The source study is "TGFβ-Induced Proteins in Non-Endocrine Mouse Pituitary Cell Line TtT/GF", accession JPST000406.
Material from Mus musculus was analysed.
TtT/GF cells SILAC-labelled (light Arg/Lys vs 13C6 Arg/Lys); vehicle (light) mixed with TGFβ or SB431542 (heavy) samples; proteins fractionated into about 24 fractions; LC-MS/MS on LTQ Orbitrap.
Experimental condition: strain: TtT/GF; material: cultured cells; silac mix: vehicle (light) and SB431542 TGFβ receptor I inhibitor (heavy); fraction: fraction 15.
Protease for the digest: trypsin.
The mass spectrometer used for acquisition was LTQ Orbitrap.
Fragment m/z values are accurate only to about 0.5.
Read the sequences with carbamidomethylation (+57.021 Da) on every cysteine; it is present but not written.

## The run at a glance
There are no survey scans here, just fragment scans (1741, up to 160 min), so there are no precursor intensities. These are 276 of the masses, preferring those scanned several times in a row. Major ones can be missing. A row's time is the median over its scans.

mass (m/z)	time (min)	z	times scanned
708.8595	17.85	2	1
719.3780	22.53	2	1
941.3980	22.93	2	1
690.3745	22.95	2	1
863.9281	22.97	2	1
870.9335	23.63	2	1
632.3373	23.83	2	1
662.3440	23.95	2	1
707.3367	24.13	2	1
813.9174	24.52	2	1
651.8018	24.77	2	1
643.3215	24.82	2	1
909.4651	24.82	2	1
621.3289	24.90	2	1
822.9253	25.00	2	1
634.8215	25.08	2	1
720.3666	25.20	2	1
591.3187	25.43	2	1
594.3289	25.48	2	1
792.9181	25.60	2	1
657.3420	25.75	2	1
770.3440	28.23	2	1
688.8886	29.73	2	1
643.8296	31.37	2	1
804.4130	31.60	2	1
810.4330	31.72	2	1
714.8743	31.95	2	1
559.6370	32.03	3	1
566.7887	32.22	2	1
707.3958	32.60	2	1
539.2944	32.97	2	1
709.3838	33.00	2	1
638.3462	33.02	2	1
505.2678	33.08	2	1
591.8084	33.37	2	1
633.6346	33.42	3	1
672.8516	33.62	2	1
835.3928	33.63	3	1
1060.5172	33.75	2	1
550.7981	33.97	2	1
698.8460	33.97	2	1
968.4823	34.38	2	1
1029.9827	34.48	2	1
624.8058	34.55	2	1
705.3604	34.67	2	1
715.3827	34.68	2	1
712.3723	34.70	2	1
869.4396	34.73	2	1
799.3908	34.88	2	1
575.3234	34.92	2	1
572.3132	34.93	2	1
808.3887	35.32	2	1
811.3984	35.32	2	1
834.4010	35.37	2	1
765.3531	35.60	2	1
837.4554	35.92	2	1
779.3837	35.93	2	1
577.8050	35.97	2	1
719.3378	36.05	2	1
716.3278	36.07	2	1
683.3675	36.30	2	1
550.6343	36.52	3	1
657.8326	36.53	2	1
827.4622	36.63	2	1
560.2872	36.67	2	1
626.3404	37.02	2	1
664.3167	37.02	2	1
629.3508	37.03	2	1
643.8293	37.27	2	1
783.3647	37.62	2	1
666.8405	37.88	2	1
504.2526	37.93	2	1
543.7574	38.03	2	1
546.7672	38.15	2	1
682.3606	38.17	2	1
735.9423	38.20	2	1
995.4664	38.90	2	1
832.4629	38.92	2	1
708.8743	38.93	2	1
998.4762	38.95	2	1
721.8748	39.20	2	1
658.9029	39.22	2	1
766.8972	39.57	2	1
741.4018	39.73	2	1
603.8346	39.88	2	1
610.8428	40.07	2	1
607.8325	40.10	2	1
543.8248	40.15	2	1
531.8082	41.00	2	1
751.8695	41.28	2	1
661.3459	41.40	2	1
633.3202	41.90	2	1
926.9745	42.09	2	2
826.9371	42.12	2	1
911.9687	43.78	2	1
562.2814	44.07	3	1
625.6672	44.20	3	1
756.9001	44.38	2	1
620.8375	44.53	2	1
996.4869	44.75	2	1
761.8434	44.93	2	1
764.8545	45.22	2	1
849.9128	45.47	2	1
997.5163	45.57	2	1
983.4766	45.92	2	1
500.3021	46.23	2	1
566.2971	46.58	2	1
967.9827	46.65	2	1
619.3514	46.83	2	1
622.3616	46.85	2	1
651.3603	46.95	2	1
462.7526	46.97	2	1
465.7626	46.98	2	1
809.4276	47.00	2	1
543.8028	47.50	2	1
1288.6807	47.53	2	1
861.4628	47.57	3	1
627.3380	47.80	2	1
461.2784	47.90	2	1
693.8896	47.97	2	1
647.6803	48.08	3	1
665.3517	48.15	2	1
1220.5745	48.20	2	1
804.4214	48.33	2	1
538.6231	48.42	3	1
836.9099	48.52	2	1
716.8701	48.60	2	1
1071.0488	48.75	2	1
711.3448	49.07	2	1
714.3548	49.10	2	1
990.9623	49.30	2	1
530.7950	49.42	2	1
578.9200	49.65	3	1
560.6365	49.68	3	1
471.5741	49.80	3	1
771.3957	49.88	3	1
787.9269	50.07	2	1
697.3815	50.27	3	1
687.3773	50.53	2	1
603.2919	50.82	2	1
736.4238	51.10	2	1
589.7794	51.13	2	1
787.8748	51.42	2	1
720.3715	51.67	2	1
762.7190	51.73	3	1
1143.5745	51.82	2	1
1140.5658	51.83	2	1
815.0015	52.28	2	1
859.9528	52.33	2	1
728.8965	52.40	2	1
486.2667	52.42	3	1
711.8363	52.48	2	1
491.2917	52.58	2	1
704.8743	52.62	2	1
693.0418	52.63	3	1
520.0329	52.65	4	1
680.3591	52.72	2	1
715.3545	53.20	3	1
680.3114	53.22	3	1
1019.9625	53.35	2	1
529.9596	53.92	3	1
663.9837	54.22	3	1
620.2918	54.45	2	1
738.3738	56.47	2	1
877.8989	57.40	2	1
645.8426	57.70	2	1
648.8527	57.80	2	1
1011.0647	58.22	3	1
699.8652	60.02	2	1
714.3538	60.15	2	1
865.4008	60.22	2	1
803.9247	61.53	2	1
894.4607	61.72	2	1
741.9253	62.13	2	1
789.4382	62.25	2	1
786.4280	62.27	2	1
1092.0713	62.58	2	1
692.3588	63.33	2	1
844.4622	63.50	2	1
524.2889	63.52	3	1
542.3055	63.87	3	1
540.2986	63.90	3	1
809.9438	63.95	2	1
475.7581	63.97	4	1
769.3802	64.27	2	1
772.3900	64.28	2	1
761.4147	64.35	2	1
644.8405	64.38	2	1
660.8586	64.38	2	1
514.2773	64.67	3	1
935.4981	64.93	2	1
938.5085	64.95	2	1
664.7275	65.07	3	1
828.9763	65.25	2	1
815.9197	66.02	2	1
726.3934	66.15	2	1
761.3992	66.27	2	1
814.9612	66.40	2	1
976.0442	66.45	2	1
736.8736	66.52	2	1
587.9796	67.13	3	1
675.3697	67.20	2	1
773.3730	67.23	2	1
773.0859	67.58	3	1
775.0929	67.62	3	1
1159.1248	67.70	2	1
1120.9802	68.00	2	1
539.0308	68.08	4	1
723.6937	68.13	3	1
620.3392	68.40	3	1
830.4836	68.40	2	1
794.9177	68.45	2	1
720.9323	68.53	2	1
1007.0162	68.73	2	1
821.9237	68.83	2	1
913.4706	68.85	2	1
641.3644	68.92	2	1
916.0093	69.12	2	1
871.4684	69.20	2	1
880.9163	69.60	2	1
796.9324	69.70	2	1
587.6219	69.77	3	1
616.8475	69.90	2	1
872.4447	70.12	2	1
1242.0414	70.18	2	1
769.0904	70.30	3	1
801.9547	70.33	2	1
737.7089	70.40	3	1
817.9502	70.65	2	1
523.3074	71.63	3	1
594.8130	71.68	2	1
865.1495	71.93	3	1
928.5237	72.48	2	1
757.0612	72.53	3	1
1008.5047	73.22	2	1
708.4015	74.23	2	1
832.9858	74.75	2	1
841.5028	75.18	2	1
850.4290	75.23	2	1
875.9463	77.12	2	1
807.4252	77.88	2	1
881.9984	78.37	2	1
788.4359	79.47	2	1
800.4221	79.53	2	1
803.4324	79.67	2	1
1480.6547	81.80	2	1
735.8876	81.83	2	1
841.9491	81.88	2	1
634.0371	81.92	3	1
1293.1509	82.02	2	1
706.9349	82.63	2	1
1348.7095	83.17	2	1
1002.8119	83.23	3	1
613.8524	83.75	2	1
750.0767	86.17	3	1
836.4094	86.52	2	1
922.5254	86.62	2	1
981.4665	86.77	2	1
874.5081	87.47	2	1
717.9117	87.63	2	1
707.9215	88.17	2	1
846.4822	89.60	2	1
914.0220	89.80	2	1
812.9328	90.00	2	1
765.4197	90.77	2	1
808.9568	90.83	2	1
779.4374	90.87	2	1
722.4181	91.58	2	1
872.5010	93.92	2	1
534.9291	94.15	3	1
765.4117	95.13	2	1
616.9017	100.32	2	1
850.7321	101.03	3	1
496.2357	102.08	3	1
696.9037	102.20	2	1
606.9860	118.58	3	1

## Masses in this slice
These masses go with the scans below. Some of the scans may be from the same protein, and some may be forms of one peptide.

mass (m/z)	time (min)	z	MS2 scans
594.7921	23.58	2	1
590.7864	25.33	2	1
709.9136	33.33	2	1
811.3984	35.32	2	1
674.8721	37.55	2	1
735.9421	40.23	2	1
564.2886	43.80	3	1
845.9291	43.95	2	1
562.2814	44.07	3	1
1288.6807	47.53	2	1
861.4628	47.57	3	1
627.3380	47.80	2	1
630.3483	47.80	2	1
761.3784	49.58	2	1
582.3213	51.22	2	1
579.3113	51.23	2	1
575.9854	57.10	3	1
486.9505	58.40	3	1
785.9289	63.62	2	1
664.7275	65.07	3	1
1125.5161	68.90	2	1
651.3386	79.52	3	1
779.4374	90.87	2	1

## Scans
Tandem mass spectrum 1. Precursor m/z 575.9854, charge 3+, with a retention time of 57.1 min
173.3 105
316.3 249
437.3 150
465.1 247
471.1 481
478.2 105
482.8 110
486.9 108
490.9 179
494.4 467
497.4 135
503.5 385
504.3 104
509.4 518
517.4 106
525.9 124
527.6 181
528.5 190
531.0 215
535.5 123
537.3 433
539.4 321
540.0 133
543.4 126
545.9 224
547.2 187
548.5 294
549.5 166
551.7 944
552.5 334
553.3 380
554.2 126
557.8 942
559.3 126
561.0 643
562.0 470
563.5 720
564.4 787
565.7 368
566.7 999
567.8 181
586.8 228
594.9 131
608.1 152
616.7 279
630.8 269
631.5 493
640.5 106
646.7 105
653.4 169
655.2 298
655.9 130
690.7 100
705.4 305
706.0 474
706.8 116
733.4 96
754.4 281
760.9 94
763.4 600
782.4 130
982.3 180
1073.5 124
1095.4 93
Suggested sequence: SLDTHVTNNLHSIIR[Label:13C(6)]
Match probability: 0.99
Protein: Tubulin--tyrosine ligase-like protein 12 (Ttll12, Q3UDE2)
Ion assignments: 494.4 -> y_4; 631.5 -> y_5; 486.9 -> y_8^2+; 1073.5 -> y_9; 537.3 -> y_9^2+; 586.8 -> y_10^2+; 706.0 -> y_12^2+; 471.1 -> y_12^3+; 763.4 -> y_13^2+; 509.4 -> y_13^3+; 547.2 -> y_14^3+; 653.4 -> b_6; 754.4 -> b_7; 1095.4 -> b_10; 548.5 -> b_10^2+; 616.7 -> b_11^2+; 482.8 -> b_9-H2O^2+; 539.4 -> b_10-H2O^2+; 608.1 -> b_11-H2O^2+; 173.3 -> a_2; 316.3 -> b_3 or y_5^2+

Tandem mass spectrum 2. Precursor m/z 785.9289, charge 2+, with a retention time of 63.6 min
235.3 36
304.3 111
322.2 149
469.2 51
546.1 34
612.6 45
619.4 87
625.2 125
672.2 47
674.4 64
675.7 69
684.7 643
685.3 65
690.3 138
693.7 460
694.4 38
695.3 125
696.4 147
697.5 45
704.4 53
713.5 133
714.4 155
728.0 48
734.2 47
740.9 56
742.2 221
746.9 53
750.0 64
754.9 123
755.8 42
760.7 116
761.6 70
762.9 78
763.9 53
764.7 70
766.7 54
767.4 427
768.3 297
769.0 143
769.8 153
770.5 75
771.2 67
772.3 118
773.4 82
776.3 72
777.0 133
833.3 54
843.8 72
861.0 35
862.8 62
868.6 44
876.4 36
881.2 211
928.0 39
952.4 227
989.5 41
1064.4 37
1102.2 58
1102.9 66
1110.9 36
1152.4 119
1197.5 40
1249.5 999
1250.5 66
Suggested sequence: LAHPSLAGELLCQR[Label:13C(6)]
Match probability: 0.99
Protein: Epididymis-specific alpha-mannosidase (Man2b2, O54782)
Ion assignments: 469.2 -> y_3; 695.3 -> y_5; 881.2 -> y_7; 952.4 -> y_8; 1152.4 -> y_10; 1249.5 -> y_11; 625.2 -> y_11^2+; 693.7 -> y_12^2+; 322.2 -> b_3; 619.4 -> b_6; 690.3 -> b_7; 876.4 -> b_9; 989.5 -> b_10; 684.7 -> y_12-H2O^2+; 672.2 -> b_7-H2O; 777.0 -> precursor-H2O^2+; 1250.5 -> y_11 13C

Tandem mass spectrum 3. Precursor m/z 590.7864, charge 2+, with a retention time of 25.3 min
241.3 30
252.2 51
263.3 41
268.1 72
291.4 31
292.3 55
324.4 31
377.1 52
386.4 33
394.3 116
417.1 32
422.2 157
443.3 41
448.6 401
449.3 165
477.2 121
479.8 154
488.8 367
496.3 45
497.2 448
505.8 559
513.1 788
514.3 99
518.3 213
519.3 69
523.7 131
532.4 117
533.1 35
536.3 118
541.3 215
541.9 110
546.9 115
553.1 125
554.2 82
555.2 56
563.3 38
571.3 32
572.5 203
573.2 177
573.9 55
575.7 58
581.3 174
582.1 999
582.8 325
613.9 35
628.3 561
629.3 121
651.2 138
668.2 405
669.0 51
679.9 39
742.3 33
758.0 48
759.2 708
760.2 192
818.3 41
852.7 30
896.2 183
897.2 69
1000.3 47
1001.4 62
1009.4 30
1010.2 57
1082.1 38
Suggested sequence: VANHMDGFQR[Label:13C(6)]
Match probability: 0.99
Protein: Phosphatidylinositol-3-phosphatase SAC1 (Sacm1l, Q9EP69)
Ion assignments: 513.1 -> y_4; 628.3 -> y_5; 759.2 -> y_6; 896.2 -> y_7; 448.6 -> y_7^2+; 1010.2 -> y_8; 505.8 -> y_8^2+; 541.3 -> y_9^2+; 422.2 -> b_4; 553.1 -> b_5; 668.2 -> b_6; 1000.3 -> b_9; 742.3 -> y_6-NH3; 268.1 -> b_3-NH3; 536.3 -> b_5-NH3; 651.2 -> b_6-NH3; 582.1 -> precursor-H2O^2+; 514.3 -> y_4 13C; 629.3 -> y_5 13C; 669.0 -> b_6 13C; 760.2 -> y_6 13C; 897.2 -> y_7 13C

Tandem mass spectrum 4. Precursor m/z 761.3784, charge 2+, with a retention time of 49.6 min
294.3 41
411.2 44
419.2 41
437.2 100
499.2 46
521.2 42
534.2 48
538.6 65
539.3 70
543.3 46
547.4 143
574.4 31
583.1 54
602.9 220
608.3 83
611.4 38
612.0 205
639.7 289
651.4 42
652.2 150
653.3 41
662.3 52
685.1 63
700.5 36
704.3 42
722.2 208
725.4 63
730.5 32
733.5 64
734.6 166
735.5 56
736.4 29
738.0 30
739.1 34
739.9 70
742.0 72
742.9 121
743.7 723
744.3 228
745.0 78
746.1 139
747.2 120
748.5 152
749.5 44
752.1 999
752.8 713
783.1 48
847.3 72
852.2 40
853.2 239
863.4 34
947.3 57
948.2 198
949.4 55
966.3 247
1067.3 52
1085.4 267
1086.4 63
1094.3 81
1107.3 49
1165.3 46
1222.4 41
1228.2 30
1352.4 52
Suggested sequence: QDLAQLMNSSGSHK[Label:13C(6)]
Match probability: 0.99
Protein: COP9 signalosome complex subunit 4 (Cops4, O88544)
Ion assignments: 521.2 -> y_5; 608.3 -> y_6; 722.2 -> y_7; 853.2 -> y_8; 966.3 -> y_9; 1094.3 -> y_10; 583.1 -> y_11^2+; 639.7 -> y_12^2+; 704.3 -> y_7-H2O; 948.2 -> y_9-H2O; 411.2 -> b_4-NH3; 652.2 -> b_6-NH3; 1352.4 -> b_13-NH3; 752.1 -> precursor-H2O^2+; 653.3 -> b_6-NH3 13C

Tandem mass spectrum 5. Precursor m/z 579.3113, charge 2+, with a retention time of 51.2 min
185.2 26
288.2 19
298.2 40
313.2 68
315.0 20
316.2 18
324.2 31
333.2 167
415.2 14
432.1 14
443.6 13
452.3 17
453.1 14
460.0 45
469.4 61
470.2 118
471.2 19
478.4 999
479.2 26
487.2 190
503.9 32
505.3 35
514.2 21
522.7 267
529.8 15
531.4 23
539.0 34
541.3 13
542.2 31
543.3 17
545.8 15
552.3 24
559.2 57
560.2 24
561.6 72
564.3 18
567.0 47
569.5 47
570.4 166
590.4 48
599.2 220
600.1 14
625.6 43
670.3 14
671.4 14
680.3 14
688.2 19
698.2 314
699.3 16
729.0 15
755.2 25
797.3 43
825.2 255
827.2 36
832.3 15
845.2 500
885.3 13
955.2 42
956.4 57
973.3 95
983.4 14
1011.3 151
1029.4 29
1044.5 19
Suggested sequence: LAQFVEHWK
Match probability: 0.99
Protein: Spectrin alpha chain, non-erythrocytic 1 (Sptan1, P16546)
Ion assignments: 333.2 -> y_2; 470.2 -> y_3; 599.2 -> y_4; 698.2 -> y_5; 845.2 -> y_6; 973.3 -> y_7; 487.2 -> y_7^2+; 522.7 -> y_8^2+; 313.2 -> b_3; 460.0 -> b_4; 559.2 -> b_5; 825.2 -> b_7; 1011.3 -> b_8; 315.0 -> y_2-H2O; 827.2 -> y_6-H2O; 955.2 -> y_7-H2O; 956.4 -> y_7-NH3; 478.4 -> y_7-H2O^2+; 542.2 -> b_5-NH3; 797.3 -> a_7; 570.4 -> precursor-H2O^2+; 471.2 -> y_3 13C; 560.2 -> b_5 13C; 600.1 -> y_4 13C; 699.3 -> y_5 13C

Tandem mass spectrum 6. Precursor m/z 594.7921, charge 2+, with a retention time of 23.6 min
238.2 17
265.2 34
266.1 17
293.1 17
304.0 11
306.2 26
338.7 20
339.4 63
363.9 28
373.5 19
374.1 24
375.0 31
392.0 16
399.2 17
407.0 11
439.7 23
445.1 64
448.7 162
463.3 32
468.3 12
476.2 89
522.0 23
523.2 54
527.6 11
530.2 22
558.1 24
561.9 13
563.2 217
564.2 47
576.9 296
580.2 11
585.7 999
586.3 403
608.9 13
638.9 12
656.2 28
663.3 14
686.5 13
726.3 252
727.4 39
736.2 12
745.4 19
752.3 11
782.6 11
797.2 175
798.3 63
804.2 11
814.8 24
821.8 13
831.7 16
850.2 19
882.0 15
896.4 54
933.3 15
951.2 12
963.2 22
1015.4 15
Suggested sequence: EYVAYSHTGR[Label:13C(6)]
Match probability: 0.99
Protein: Endoplasmic reticulum-Golgi intermediate compartment protein 1 (Ergic1, Q9DC16)
Ion assignments: 339.4 -> y_3; 476.2 -> y_4; 563.2 -> y_5; 726.3 -> y_6; 797.2 -> y_7; 896.4 -> y_8; 448.7 -> y_8^2+; 530.2 -> y_9^2+; 463.3 -> b_4; 374.1 -> b_3-H2O; 445.1 -> b_4-H2O; 265.2 -> a_2; 585.7 -> precursor-H2O^2+; 564.2 -> y_5 13C; 727.4 -> y_6 13C; 798.3 -> y_7 13C

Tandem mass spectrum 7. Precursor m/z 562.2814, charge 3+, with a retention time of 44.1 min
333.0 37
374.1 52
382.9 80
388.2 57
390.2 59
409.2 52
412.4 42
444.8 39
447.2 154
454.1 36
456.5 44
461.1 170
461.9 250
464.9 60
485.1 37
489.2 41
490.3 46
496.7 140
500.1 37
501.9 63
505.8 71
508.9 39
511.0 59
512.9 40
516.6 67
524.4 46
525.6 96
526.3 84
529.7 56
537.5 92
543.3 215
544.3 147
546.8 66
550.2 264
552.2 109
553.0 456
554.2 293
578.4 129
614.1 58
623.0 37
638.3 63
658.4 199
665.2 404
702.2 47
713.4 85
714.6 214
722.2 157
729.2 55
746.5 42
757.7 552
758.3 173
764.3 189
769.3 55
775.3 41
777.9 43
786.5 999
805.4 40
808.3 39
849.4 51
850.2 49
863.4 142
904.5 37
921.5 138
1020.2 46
Suggested sequence: LGAQAHPFVVDCSQR
Match probability: 0.99
Protein: Estradiol 17-beta-dehydrogenase 11 (Hsd17b11, Q9EQ06)
Ion assignments: 390.2 -> y_3; 550.2 -> y_4; 665.2 -> y_5; 764.3 -> y_6; 382.9 -> y_6^2+; 863.4 -> y_7; 623.0 -> y_10^2+; 658.4 -> y_11^2+; 722.2 -> y_12^2+; 757.7 -> y_13^2+; 786.5 -> y_14^2+; 578.4 -> b_6; 921.5 -> b_9; 461.1 -> b_9^2+; 511.0 -> b_10^2+; 713.4 -> y_12-H2O^2+

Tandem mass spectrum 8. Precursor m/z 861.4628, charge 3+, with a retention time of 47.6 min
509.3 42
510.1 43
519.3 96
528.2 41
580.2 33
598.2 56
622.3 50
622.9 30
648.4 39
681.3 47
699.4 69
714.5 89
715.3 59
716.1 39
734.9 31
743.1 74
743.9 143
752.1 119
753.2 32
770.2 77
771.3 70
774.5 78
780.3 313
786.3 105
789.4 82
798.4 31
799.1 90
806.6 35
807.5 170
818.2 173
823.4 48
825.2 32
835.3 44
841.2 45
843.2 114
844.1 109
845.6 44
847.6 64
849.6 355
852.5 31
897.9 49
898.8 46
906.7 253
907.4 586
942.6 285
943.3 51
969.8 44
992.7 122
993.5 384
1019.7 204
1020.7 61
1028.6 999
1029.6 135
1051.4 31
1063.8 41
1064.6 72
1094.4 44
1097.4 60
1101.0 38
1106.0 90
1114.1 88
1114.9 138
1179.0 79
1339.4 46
Suggested sequence: LLQTAATAAQQGGQANHPTAAVVTEK[Label:13C(6)]
Match probability: 0.99
Protein: Signal transducer and activator of transcription 3 (Stat3, P42227)
Ion assignments: 907.4 -> y_18^2+; 942.6 -> y_19^2+; 993.5 -> y_20^2+; 1028.6 -> y_21^2+; 1114.9 -> y_23^2+; 786.3 -> y_24^3+; 699.4 -> b_7; 1019.7 -> y_21-H2O^2+; 780.3 -> y_24-H2O^3+; 509.3 -> b_5-H2O; 807.5 -> y_16^2+ or y_8-NH3

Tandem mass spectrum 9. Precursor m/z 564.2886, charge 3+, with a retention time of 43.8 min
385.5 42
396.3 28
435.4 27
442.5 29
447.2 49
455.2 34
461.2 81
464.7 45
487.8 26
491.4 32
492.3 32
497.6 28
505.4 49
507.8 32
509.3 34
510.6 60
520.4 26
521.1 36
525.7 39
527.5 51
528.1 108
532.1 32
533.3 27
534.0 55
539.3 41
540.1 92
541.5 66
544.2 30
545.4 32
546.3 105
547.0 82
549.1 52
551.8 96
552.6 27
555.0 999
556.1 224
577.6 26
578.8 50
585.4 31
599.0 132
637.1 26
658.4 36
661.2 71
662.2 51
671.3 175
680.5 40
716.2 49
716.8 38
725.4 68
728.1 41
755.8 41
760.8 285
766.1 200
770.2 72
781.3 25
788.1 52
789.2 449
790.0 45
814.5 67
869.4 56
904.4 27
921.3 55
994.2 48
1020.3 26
Against scan 7, this peptide measures about 6.02 Da heavier. Recurring here: scan 7's b_9 and b_9^2+. Shifted by that mass, divided by the ion's charge: scan 7's y_5 to 671.3, y_6 to 770.2, y_7 to 869.4, y_13^2+ to 760.8, y_14^2+ to 789.2.
Suggested sequence: LGAQAHPFVVDCSQR[Label:13C(6)]
Match probability: 0.99
Protein: Estradiol 17-beta-dehydrogenase 11 (Hsd17b11, Q9EQ06)
Ion assignments: 671.3 -> y_5; 770.2 -> y_6; 869.4 -> y_7; 760.8 -> y_13^2+; 789.2 -> y_14^2+; 921.3 -> b_9; 461.2 -> b_9^2+; 1020.3 -> b_10

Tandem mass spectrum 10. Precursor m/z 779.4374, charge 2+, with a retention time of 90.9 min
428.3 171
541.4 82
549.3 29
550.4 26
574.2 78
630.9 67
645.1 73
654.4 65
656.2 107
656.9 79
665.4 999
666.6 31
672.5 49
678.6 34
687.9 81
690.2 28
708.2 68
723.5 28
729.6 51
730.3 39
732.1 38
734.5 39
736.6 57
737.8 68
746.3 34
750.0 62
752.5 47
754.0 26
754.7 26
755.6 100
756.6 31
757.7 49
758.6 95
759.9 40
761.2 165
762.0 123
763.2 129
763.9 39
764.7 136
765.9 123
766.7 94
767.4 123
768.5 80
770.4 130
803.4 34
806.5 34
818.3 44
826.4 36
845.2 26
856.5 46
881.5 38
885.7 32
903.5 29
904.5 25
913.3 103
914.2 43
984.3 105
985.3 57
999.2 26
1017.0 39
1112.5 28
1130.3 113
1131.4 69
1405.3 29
Suggested sequence: LDPTFASATLLFQK[Label:13C(6)]
Match probability: 0.99
Protein: Xanthine dehydrogenase/oxidase (Xdh, Q00519)
Ion assignments: 428.3 -> y_3; 541.4 -> y_4; 654.4 -> y_5; 755.6 -> y_6; 826.4 -> y_7; 913.3 -> y_8; 984.3 -> y_9; 665.4 -> y_12^2+; 574.2 -> b_5; 645.1 -> b_6; 732.1 -> b_7; 1130.3 -> b_11; 656.2 -> y_12-H2O^2+; 999.2 -> b_10-H2O; 1112.5 -> b_11-H2O; 770.4 -> precursor-H2O^2+; 756.6 -> y_6 13C; 914.2 -> y_8 13C; 985.3 -> y_9 13C

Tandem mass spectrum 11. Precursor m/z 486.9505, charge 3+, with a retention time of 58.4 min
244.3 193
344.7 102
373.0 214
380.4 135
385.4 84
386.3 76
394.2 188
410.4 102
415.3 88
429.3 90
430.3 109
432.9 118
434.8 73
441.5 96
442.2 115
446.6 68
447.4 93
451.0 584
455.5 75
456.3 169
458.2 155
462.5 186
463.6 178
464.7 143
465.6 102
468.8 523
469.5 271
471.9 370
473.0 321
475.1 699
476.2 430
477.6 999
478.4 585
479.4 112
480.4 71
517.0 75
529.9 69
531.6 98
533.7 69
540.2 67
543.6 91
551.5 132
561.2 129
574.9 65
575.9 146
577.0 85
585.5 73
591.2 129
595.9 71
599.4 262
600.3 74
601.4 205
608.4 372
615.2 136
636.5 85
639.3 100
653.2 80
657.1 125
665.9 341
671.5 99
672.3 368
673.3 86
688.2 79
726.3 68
Suggested sequence: KPLPDHVSIVEPK
Match probability: 0.99
Protein: Small ribosomal subunit protein uS3 (Rps3, P62908)
Ion assignments: 373.0 -> y_3; 471.9 -> y_4; 672.3 -> y_6; 665.9 -> y_12^2+; 688.2 -> b_6; 344.7 -> b_6^2+; 394.2 -> b_7^2+; 543.6 -> b_10^2+; 608.4 -> b_11^2+; 673.3 -> y_6 13C

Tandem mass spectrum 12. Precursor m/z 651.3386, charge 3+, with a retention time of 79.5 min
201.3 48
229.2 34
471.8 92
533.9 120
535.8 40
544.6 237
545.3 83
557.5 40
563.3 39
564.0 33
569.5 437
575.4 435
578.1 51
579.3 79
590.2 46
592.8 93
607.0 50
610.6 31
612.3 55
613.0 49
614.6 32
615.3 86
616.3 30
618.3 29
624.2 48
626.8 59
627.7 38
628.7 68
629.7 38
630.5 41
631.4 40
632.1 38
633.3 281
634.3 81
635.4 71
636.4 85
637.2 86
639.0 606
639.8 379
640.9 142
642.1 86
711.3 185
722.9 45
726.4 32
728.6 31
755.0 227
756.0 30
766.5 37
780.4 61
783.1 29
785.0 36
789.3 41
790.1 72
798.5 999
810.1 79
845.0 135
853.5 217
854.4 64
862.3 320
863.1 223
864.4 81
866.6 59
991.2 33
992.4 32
Suggested sequence: DLQSSNQLSNHISSLFR[Label:13C(6)]
Match probability: 0.99
Protein: Glucose-6-phosphate 1-dehydrogenase X (G6pdx, Q00612) (or a close relative)
Ion assignments: 615.3 -> y_5; 728.6 -> y_6; 533.9 -> y_9^2+; 755.0 -> y_13^2+; 798.5 -> y_14^2+; 862.3 -> y_15^2+; 575.4 -> y_15^3+; 229.2 -> b_2; 544.6 -> b_10^2+; 853.5 -> y_15-H2O^2+; 569.5 -> y_15-H2O^3+; 711.3 -> y_12^2+ or y_6-NH3; 616.3 -> y_5 13C

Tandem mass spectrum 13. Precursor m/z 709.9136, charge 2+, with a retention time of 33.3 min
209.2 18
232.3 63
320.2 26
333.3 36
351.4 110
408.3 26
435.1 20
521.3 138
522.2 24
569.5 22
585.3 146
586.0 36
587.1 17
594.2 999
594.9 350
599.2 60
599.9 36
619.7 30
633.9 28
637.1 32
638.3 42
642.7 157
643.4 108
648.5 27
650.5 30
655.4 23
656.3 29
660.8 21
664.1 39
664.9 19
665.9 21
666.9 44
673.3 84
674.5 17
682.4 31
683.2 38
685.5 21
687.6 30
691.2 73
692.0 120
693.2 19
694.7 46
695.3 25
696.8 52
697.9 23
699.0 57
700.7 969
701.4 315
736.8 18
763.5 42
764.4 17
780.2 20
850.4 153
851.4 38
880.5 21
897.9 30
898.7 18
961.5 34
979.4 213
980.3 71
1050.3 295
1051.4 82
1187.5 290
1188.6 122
Suggested sequence: K[Label:13C(6)]PHAESLELQVR[Label:13C(6)]
Match probability: 0.99
Protein: Extended synaptotagmin-1 (Esyt1, Q3U7R1)
Ion assignments: 408.3 -> y_3; 521.3 -> y_4; 850.4 -> y_7; 979.4 -> y_8; 1050.3 -> y_9; 1187.5 -> y_10; 594.2 -> y_10^2+; 642.7 -> y_11^2+; 656.3 -> b_6; 961.5 -> y_8-H2O; 585.3 -> y_10-H2O^2+; 638.3 -> b_6-H2O; 880.5 -> b_8-H2O; 700.7 -> precursor-H2O^2+; 522.2 -> y_4 13C; 851.4 -> y_7 13C; 980.3 -> y_8 13C; 1051.4 -> y_9 13C; 1188.6 -> y_10 13C

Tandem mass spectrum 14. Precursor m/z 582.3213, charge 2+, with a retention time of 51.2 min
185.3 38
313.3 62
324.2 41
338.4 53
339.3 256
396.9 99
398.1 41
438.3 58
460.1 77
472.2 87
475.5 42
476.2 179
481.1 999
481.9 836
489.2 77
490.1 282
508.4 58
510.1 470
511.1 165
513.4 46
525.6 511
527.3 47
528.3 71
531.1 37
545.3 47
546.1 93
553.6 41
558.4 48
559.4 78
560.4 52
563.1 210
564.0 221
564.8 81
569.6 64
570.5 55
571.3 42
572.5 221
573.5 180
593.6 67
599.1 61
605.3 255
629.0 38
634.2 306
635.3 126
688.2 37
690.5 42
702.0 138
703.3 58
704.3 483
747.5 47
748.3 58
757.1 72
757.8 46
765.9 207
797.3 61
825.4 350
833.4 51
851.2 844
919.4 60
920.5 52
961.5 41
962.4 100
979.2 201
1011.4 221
Compared with scan 5, this peptide measures about 6.02 Da heavier. Recurring here: that scan's b_3, b_4, b_5, b_7 and b_8. Moved by the same mass: that scan's y_2 to 339.3, y_3 to 476.2, y_4 to 605.3, y_5 to 704.3, y_6 to 851.2.
Suggested sequence: LAQFVEHWK[Label:13C(6)]
Match probability: 0.99
Protein: Spectrin alpha chain, non-erythrocytic 1 (Sptan1, P16546)
Ion assignments: 339.3 -> y_2; 476.2 -> y_3; 605.3 -> y_4; 704.3 -> y_5; 851.2 -> y_6; 490.1 -> y_7^2+; 525.6 -> y_8^2+; 313.3 -> b_3; 460.1 -> b_4; 559.4 -> b_5; 688.2 -> b_6; 825.4 -> b_7; 1011.4 -> b_8; 833.4 -> y_6-H2O; 961.5 -> y_7-H2O; 962.4 -> y_7-NH3

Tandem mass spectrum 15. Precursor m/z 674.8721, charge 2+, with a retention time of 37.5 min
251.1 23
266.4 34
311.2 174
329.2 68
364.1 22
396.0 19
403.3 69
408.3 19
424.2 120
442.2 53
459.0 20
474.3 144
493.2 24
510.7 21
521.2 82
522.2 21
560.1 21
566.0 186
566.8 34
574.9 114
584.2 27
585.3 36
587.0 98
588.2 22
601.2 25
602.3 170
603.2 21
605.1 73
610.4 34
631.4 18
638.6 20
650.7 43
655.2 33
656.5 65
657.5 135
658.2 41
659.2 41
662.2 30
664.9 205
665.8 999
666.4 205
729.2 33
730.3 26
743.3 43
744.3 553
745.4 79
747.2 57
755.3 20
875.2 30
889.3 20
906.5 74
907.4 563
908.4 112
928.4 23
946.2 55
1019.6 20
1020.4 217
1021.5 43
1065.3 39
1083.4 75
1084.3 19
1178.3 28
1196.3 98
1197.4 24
Suggested sequence: EAQLYAAQAHLK[Label:13C(6)]
Match probability: 0.99
Protein: Nuclear autoantigenic sperm protein (Nasp, Q99MD9)
Ion assignments: 403.3 -> y_3; 474.3 -> y_4; 602.3 -> y_5; 744.3 -> y_7; 907.4 -> y_8; 1020.4 -> y_9; 510.7 -> y_9^2+; 574.9 -> y_10^2+; 610.4 -> y_11^2+; 329.2 -> b_3; 442.2 -> b_4; 605.1 -> b_5; 747.2 -> b_7; 875.2 -> b_8; 946.2 -> b_9; 1083.4 -> b_10; 1196.3 -> b_11; 584.2 -> y_5-H2O; 585.3 -> y_5-NH3; 889.3 -> y_8-H2O; 311.2 -> b_3-H2O; 424.2 -> b_4-H2O; 587.0 -> b_5-H2O; 658.2 -> b_6-H2O; 659.2 -> b_6-NH3; 729.2 -> b_7-H2O; 928.4 -> b_9-H2O; 1065.3 -> b_10-H2O; 1178.3 -> b_11-H2O; 665.8 -> precursor-H2O^2+; 603.2 -> y_5 13C; 745.4 -> y_7 13C; 908.4 -> y_8 13C; 1021.5 -> y_9 13C; 1084.3 -> b_10 13C; 1197.4 -> b_11 13C

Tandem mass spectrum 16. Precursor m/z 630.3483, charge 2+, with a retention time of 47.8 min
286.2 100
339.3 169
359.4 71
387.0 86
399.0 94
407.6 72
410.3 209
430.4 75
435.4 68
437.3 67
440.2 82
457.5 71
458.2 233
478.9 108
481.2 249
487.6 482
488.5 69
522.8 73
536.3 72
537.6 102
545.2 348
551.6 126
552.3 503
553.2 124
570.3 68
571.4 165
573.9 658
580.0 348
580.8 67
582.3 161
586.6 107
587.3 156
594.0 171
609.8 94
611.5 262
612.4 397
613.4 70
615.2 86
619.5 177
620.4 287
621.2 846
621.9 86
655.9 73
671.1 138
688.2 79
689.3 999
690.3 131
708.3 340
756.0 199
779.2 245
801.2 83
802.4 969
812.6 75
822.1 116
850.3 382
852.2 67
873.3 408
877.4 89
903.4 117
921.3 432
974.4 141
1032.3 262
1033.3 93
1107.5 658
Suggested sequence: LGDTALHAAAWK[Label:13C(6)]
Match probability: 0.99
Protein: Osteoclast-stimulating factor 1 (Ostf1, Q62422)
Ion assignments: 339.3 -> y_2; 410.3 -> y_3; 481.2 -> y_4; 552.3 -> y_5; 689.3 -> y_6; 802.4 -> y_7; 873.3 -> y_8; 437.3 -> y_8^2+; 974.4 -> y_9; 487.6 -> y_9^2+; 545.2 -> y_10^2+; 573.9 -> y_11^2+; 286.2 -> b_3; 387.0 -> b_4; 458.2 -> b_5; 571.4 -> b_6; 708.3 -> b_7; 779.2 -> b_8; 850.3 -> b_9; 921.3 -> b_10; 1107.5 -> b_11; 536.3 -> y_10-H2O^2+; 440.2 -> b_5-H2O; 903.4 -> b_10-H2O; 621.2 -> precursor-H2O^2+

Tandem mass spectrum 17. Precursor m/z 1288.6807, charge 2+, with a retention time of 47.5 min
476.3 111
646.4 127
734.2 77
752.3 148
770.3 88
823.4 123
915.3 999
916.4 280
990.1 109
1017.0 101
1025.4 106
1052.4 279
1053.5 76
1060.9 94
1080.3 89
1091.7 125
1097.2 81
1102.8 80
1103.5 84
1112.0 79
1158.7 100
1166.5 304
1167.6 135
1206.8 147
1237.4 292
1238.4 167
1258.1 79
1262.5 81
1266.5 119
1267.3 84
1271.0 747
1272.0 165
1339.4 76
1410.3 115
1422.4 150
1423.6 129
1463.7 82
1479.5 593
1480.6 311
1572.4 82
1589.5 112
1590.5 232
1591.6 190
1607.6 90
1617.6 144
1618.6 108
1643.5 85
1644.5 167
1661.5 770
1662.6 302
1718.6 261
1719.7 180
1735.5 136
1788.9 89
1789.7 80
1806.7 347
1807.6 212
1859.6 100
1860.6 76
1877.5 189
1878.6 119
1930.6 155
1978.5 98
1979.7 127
Compared with scan 8, the neutral mass is about 6.02 Da lighter. Moved by the same mass, divided by the ion's charge: scan 8's y_20^2+ to 990.1, y_21^2+ to 1025.4, y_23^2+ to 1112.0.
Suggested sequence: LLQTAATAAQQGGQANHPTAAVVTEK
Match probability: 0.99
Protein: Signal transducer and activator of transcription 3 (Stat3, P42227)
Ion assignments: 915.3 -> y_9; 1052.4 -> y_10; 1166.5 -> y_11; 1237.4 -> y_12; 1422.4 -> y_14; 1479.5 -> y_15; 1607.6 -> y_16; 1735.5 -> y_17; 1806.7 -> y_18; 1877.5 -> y_19; 990.1 -> y_20^2+; 1025.4 -> y_21^2+; 1060.9 -> y_22^2+; 1112.0 -> y_23^2+; 770.3 -> b_8; 1097.2 -> b_11; 1339.4 -> b_14; 1410.3 -> b_15; 1661.5 -> b_17; 1859.6 -> b_19; 1930.6 -> b_20; 1589.5 -> y_16-H2O; 1590.5 -> y_16-NH3; 1718.6 -> y_17-NH3; 752.3 -> b_8-H2O; 823.4 -> b_9-H2O; 1080.3 -> b_11-NH3; 1643.5 -> b_17-H2O; 1644.5 -> b_17-NH3; 916.4 -> y_9 13C; 1053.5 -> y_10 13C; 1167.6 -> y_11 13C; 1238.4 -> y_12 13C; 1480.6 -> y_15 13C; 1591.6 -> y_16-NH3 13C; 1662.6 -> b_17 13C; 1719.7 -> y_17-NH3 13C; 1807.6 -> y_18 13C; 1878.6 -> y_19 13C

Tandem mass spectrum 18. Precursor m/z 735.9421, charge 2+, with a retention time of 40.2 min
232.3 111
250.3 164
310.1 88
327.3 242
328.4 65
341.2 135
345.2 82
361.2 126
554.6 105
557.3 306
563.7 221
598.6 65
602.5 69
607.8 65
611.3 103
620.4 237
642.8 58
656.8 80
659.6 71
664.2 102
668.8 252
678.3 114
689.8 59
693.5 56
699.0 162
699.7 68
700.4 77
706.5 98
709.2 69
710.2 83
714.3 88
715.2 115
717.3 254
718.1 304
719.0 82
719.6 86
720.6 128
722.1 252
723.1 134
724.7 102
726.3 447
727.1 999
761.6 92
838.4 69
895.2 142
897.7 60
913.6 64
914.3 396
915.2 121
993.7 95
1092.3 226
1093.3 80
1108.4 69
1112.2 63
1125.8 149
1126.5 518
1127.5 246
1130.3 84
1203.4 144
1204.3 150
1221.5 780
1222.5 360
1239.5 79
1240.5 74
Suggested sequence: K[Label:13C(6)]PLPDHVSIVEPK[Label:13C(6)]
Match probability: 0.99
Protein: Small ribosomal subunit protein uS3 (Rps3, P62908)
Ion assignments: 250.3 -> y_2; 678.3 -> y_6; 914.3 -> y_8; 1126.5 -> y_10; 563.7 -> y_10^2+; 1239.5 -> y_11; 620.4 -> y_11^2+; 668.8 -> y_12^2+; 345.2 -> b_3; 557.3 -> b_5; 1221.5 -> b_11; 1108.4 -> y_10-H2O; 1203.4 -> b_11-H2O; 611.3 -> b_11^2+ or y_11-H2O^2+; 727.1 -> precursor-H2O^2+; 915.2 -> y_8 13C; 1127.5 -> y_10 13C; 1222.5 -> b_11 13C; 1240.5 -> y_11 13C

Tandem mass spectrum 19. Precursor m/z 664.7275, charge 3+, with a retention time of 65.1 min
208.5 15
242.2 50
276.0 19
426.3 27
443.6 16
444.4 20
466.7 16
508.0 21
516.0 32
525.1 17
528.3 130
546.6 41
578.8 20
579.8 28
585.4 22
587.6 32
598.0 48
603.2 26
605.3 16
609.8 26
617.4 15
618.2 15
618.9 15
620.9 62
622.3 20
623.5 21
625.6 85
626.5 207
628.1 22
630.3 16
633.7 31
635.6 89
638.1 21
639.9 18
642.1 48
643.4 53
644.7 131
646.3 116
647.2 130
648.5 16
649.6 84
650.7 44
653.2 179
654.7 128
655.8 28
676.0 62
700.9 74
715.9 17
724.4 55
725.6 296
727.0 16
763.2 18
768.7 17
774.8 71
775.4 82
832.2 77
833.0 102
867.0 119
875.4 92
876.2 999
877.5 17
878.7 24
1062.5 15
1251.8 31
Suggested sequence: LQSDVVVPVPQSHQVLIK[Label:13C(6)]
Match probability: 0.90
Protein: Quinone oxidoreductase (Cryz, P47199)
Ion assignments: 528.3 -> y_9^2+; 1251.8 -> y_11; 626.5 -> y_11^2+; 676.0 -> y_12^2+; 775.4 -> y_14^2+; 833.0 -> y_15^2+; 876.2 -> y_16^2+; 242.2 -> b_2; 444.4 -> b_4; 625.6 -> b_12^2+; 867.0 -> y_16-H2O^2+; 426.3 -> b_4-H2O; 724.4 -> b_7-NH3; 725.6 -> y_13^2+ or y_6-H2O

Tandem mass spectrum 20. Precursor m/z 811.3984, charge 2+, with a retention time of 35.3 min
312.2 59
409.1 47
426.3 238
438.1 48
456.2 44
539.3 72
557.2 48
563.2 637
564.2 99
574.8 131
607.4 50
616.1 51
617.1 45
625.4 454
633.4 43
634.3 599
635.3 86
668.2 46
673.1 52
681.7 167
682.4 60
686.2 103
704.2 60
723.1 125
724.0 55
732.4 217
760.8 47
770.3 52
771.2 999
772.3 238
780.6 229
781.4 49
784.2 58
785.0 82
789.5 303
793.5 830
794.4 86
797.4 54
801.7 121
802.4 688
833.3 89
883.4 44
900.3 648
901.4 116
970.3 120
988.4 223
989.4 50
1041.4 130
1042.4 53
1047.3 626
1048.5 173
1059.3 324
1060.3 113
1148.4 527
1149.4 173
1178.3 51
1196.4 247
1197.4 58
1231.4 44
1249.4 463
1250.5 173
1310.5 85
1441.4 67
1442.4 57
Suggested sequence: TGTITTFEHAHNMR[Label:13C(6)]
Match probability: 0.99
Protein: Elongation factor 2 (Eef2, P58252)
Ion assignments: 312.2 -> y_2; 563.2 -> y_4; 634.3 -> y_5; 771.2 -> y_6; 900.3 -> y_7; 1047.3 -> y_8; 1148.4 -> y_9; 574.8 -> y_9^2+; 1249.4 -> y_10; 625.4 -> y_10^2+; 681.7 -> y_11^2+; 732.4 -> y_12^2+; 760.8 -> y_13^2+; 988.4 -> b_9; 1059.3 -> b_10; 1196.4 -> b_11; 1310.5 -> b_12; 409.1 -> y_3-NH3; 1231.4 -> y_10-H2O; 456.2 -> b_5-H2O; 557.2 -> b_6-H2O; 704.2 -> b_7-H2O; 833.3 -> b_8-H2O; 970.3 -> b_9-H2O; 1041.4 -> b_10-H2O; 802.4 -> precursor-H2O^2+; 564.2 -> y_4 13C; 635.3 -> y_5 13C; 772.3 -> y_6 13C; 901.4 -> y_7 13C; 989.4 -> b_9 13C; 1042.4 -> b_10-H2O 13C; 1060.3 -> b_10 13C; 1149.4 -> y_9 13C; 1197.4 -> b_11 13C; 1250.5 -> y_10 13C

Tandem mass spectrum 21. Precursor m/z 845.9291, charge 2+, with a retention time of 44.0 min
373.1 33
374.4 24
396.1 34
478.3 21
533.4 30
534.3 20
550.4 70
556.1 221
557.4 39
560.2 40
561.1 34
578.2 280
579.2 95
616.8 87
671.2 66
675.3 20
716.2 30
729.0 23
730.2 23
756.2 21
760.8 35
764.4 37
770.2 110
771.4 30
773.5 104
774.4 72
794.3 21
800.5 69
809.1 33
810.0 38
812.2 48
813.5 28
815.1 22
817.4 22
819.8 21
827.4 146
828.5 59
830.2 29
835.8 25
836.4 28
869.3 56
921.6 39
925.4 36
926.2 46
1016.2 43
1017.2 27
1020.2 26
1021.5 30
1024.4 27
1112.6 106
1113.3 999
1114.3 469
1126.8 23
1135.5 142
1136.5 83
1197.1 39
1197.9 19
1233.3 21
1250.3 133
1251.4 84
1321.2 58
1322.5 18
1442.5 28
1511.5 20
Same neutral mass as scan 9, at another charge and at about the same time. Recurring here: that scan's y_5, y_6, y_7 and y_13^2+.
Suggested sequence: LGAQAHPFVVDCSQR[Label:13C(6)]
Match probability: 0.99
Protein: Estradiol 17-beta-dehydrogenase 11 (Hsd17b11, Q9EQ06)
Ion assignments: 396.1 -> y_3; 556.1 -> y_4; 671.2 -> y_5; 770.2 -> y_6; 869.3 -> y_7; 1113.3 -> y_9; 1250.3 -> y_10; 760.8 -> y_13^2+; 578.2 -> b_6; 675.3 -> b_7; 1135.5 -> b_11; 616.8 -> y_10-H2O^2+; 560.2 -> b_6-H2O; 794.3 -> a_8; 579.2 -> b_6 13C; 1114.3 -> y_9 13C; 1136.5 -> b_11 13C; 1251.4 -> y_10 13C

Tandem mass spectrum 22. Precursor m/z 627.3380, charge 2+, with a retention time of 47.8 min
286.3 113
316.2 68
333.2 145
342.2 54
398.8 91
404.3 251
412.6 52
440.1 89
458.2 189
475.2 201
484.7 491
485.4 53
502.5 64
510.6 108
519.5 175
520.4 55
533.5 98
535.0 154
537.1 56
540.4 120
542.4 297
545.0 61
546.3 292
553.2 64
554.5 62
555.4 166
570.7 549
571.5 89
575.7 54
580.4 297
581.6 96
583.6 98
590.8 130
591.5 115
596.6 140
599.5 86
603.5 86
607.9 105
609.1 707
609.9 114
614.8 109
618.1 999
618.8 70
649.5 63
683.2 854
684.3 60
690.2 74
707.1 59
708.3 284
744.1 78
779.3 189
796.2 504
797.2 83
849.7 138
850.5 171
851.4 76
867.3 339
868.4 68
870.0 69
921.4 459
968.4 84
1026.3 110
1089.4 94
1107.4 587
Compared with scan 16, this peptide measures about 6.02 Da lighter. Shared peaks include that scan's b_3, b_5, b_7, b_8, b_9, b_10 and b_11. Moved by the same mass: that scan's y_2 to 333.2, y_3 to 404.3, y_4 to 475.2, y_5 to 546.3, y_6 to 683.2.
Suggested sequence: LGDTALHAAAWK
Match probability: 0.99
Protein: Osteoclast-stimulating factor 1 (Ostf1, Q62422)
Ion assignments: 333.2 -> y_2; 404.3 -> y_3; 475.2 -> y_4; 546.3 -> y_5; 683.2 -> y_6; 342.2 -> y_6^2+; 796.2 -> y_7; 398.8 -> y_7^2+; 867.3 -> y_8; 968.4 -> y_9; 484.7 -> y_9^2+; 542.4 -> y_10^2+; 570.7 -> y_11^2+; 286.3 -> b_3; 458.2 -> b_5; 708.3 -> b_7; 779.3 -> b_8; 850.5 -> b_9; 921.4 -> b_10; 1107.4 -> b_11; 316.2 -> y_2-NH3; 440.1 -> b_5-H2O; 553.2 -> b_6-H2O; 690.2 -> b_7-H2O; 1089.4 -> b_11-H2O; 618.1 -> precursor-H2O^2+; 684.3 -> y_6 13C; 797.2 -> y_7 13C; 851.4 -> b_9 13C; 868.4 -> y_8 13C

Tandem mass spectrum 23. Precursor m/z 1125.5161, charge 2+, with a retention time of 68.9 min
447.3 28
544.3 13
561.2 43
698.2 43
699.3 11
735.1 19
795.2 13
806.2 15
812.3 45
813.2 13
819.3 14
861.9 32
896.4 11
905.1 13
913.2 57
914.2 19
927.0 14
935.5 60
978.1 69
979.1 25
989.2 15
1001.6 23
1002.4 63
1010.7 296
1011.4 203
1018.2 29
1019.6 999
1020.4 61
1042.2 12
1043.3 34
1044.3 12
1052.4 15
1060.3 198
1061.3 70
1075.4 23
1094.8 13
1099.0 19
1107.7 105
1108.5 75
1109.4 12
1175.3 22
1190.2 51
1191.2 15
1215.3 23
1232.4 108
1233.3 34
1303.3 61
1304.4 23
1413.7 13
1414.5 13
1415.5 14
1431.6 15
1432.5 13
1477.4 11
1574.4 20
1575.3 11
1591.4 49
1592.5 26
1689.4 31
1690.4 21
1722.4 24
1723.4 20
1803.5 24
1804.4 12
Suggested sequence: VIPAFMCQAGDFTNHNGTGGR
Match probability: 0.99
Protein: Peptidyl-prolyl cis-trans isomerase F, mitochondrial (Ppif, Q99KR7)
Ion assignments: 447.3 -> y_5; 561.2 -> y_6; 698.2 -> y_7; 812.3 -> y_8; 913.2 -> y_9; 1060.3 -> y_10; 1175.3 -> y_11; 1232.4 -> y_12; 1303.3 -> y_13; 1591.4 -> y_15; 1722.4 -> y_16; 861.9 -> y_16^2+; 935.5 -> y_17^2+; 1019.6 -> y_19^2+; 1018.2 -> b_9; 1075.4 -> b_10; 1190.2 -> b_11; 1689.4 -> b_15; 1803.5 -> b_16; 1043.3 -> y_10-NH3; 1215.3 -> y_12-NH3; 1574.4 -> y_15-NH3; 1010.7 -> y_19-H2O^2+ or y_19-NH3^2+; 699.3 -> y_7 13C; 813.2 -> y_8 13C; 914.2 -> y_9 13C; 1044.3 -> y_10-NH3 13C; 1061.3 -> y_10 13C; 1191.2 -> b_11 13C; 1233.3 -> y_12 13C; 1304.4 -> y_13 13C; 1575.3 -> y_15-NH3 13C; 1592.5 -> y_15 13C; 1690.4 -> b_15 13C; 1723.4 -> y_16 13C; 1804.4 -> b_16 13C

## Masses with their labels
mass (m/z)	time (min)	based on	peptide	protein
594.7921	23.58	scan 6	EYVAYSHTGR[Label:13C(6)]	Ergic1
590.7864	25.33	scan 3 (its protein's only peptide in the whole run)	VANHMDGFQR[Label:13C(6)]	Sacm1l (rests on one peptide)
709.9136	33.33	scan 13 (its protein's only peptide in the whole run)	K[Label:13C(6)]PHAESLELQVR[Label:13C(6)]	Esyt1 (rests on one peptide)
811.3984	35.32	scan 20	TGTITTFEHAHNMR[Label:13C(6)]	Eef2
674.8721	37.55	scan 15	EAQLYAAQAHLK[Label:13C(6)]	Nasp
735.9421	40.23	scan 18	K[Label:13C(6)]PLPDHVSIVEPK[Label:13C(6)]	Rps3
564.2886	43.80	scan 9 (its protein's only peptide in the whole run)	LGAQAHPFVVDCSQR[Label:13C(6)]	Hsd17b11 (rests on one peptide)
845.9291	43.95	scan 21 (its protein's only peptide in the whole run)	LGAQAHPFVVDCSQR[Label:13C(6)]	Hsd17b11 (rests on one peptide)
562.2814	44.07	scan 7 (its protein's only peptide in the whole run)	LGAQAHPFVVDCSQR	Hsd17b11 (rests on one peptide)
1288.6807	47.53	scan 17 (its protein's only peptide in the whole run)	LLQTAATAAQQGGQANHPTAAVVTEK	Stat3 (rests on one peptide)
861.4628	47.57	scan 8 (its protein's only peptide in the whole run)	LLQTAATAAQQGGQANHPTAAVVTEK[Label:13C(6)]	Stat3 (rests on one peptide)
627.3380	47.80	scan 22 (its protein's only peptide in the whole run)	LGDTALHAAAWK	Ostf1 (rests on one peptide)
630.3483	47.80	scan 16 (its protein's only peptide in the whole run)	LGDTALHAAAWK[Label:13C(6)]	Ostf1 (rests on one peptide)
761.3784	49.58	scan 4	QDLAQLMNSSGSHK[Label:13C(6)]	Cops4
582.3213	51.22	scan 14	LAQFVEHWK[Label:13C(6)]	Sptan1
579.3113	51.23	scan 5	LAQFVEHWK	Sptan1
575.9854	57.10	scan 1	SLDTHVTNNLHSIIR[Label:13C(6)]	Ttll12
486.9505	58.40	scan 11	KPLPDHVSIVEPK	Rps3
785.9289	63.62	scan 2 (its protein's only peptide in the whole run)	LAHPSLAGELLCQR[Label:13C(6)]	Man2b2 (rests on one peptide)
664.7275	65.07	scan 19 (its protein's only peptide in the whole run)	LQSDVVVPVPQSHQVLIK[Label:13C(6)]	Cryz (rests on one peptide)
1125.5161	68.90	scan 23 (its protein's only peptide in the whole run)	VIPAFMCQAGDFTNHNGTGGR	Ppif (rests on one peptide)
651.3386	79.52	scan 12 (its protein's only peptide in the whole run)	DLQSSNQLSNHISSLFR[Label:13C(6)]	G6pdx (or a close relative) (rests on one peptide)
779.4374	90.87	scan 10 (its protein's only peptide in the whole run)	LDPTFASATLLFQK[Label:13C(6)]	Xdh (rests on one peptide)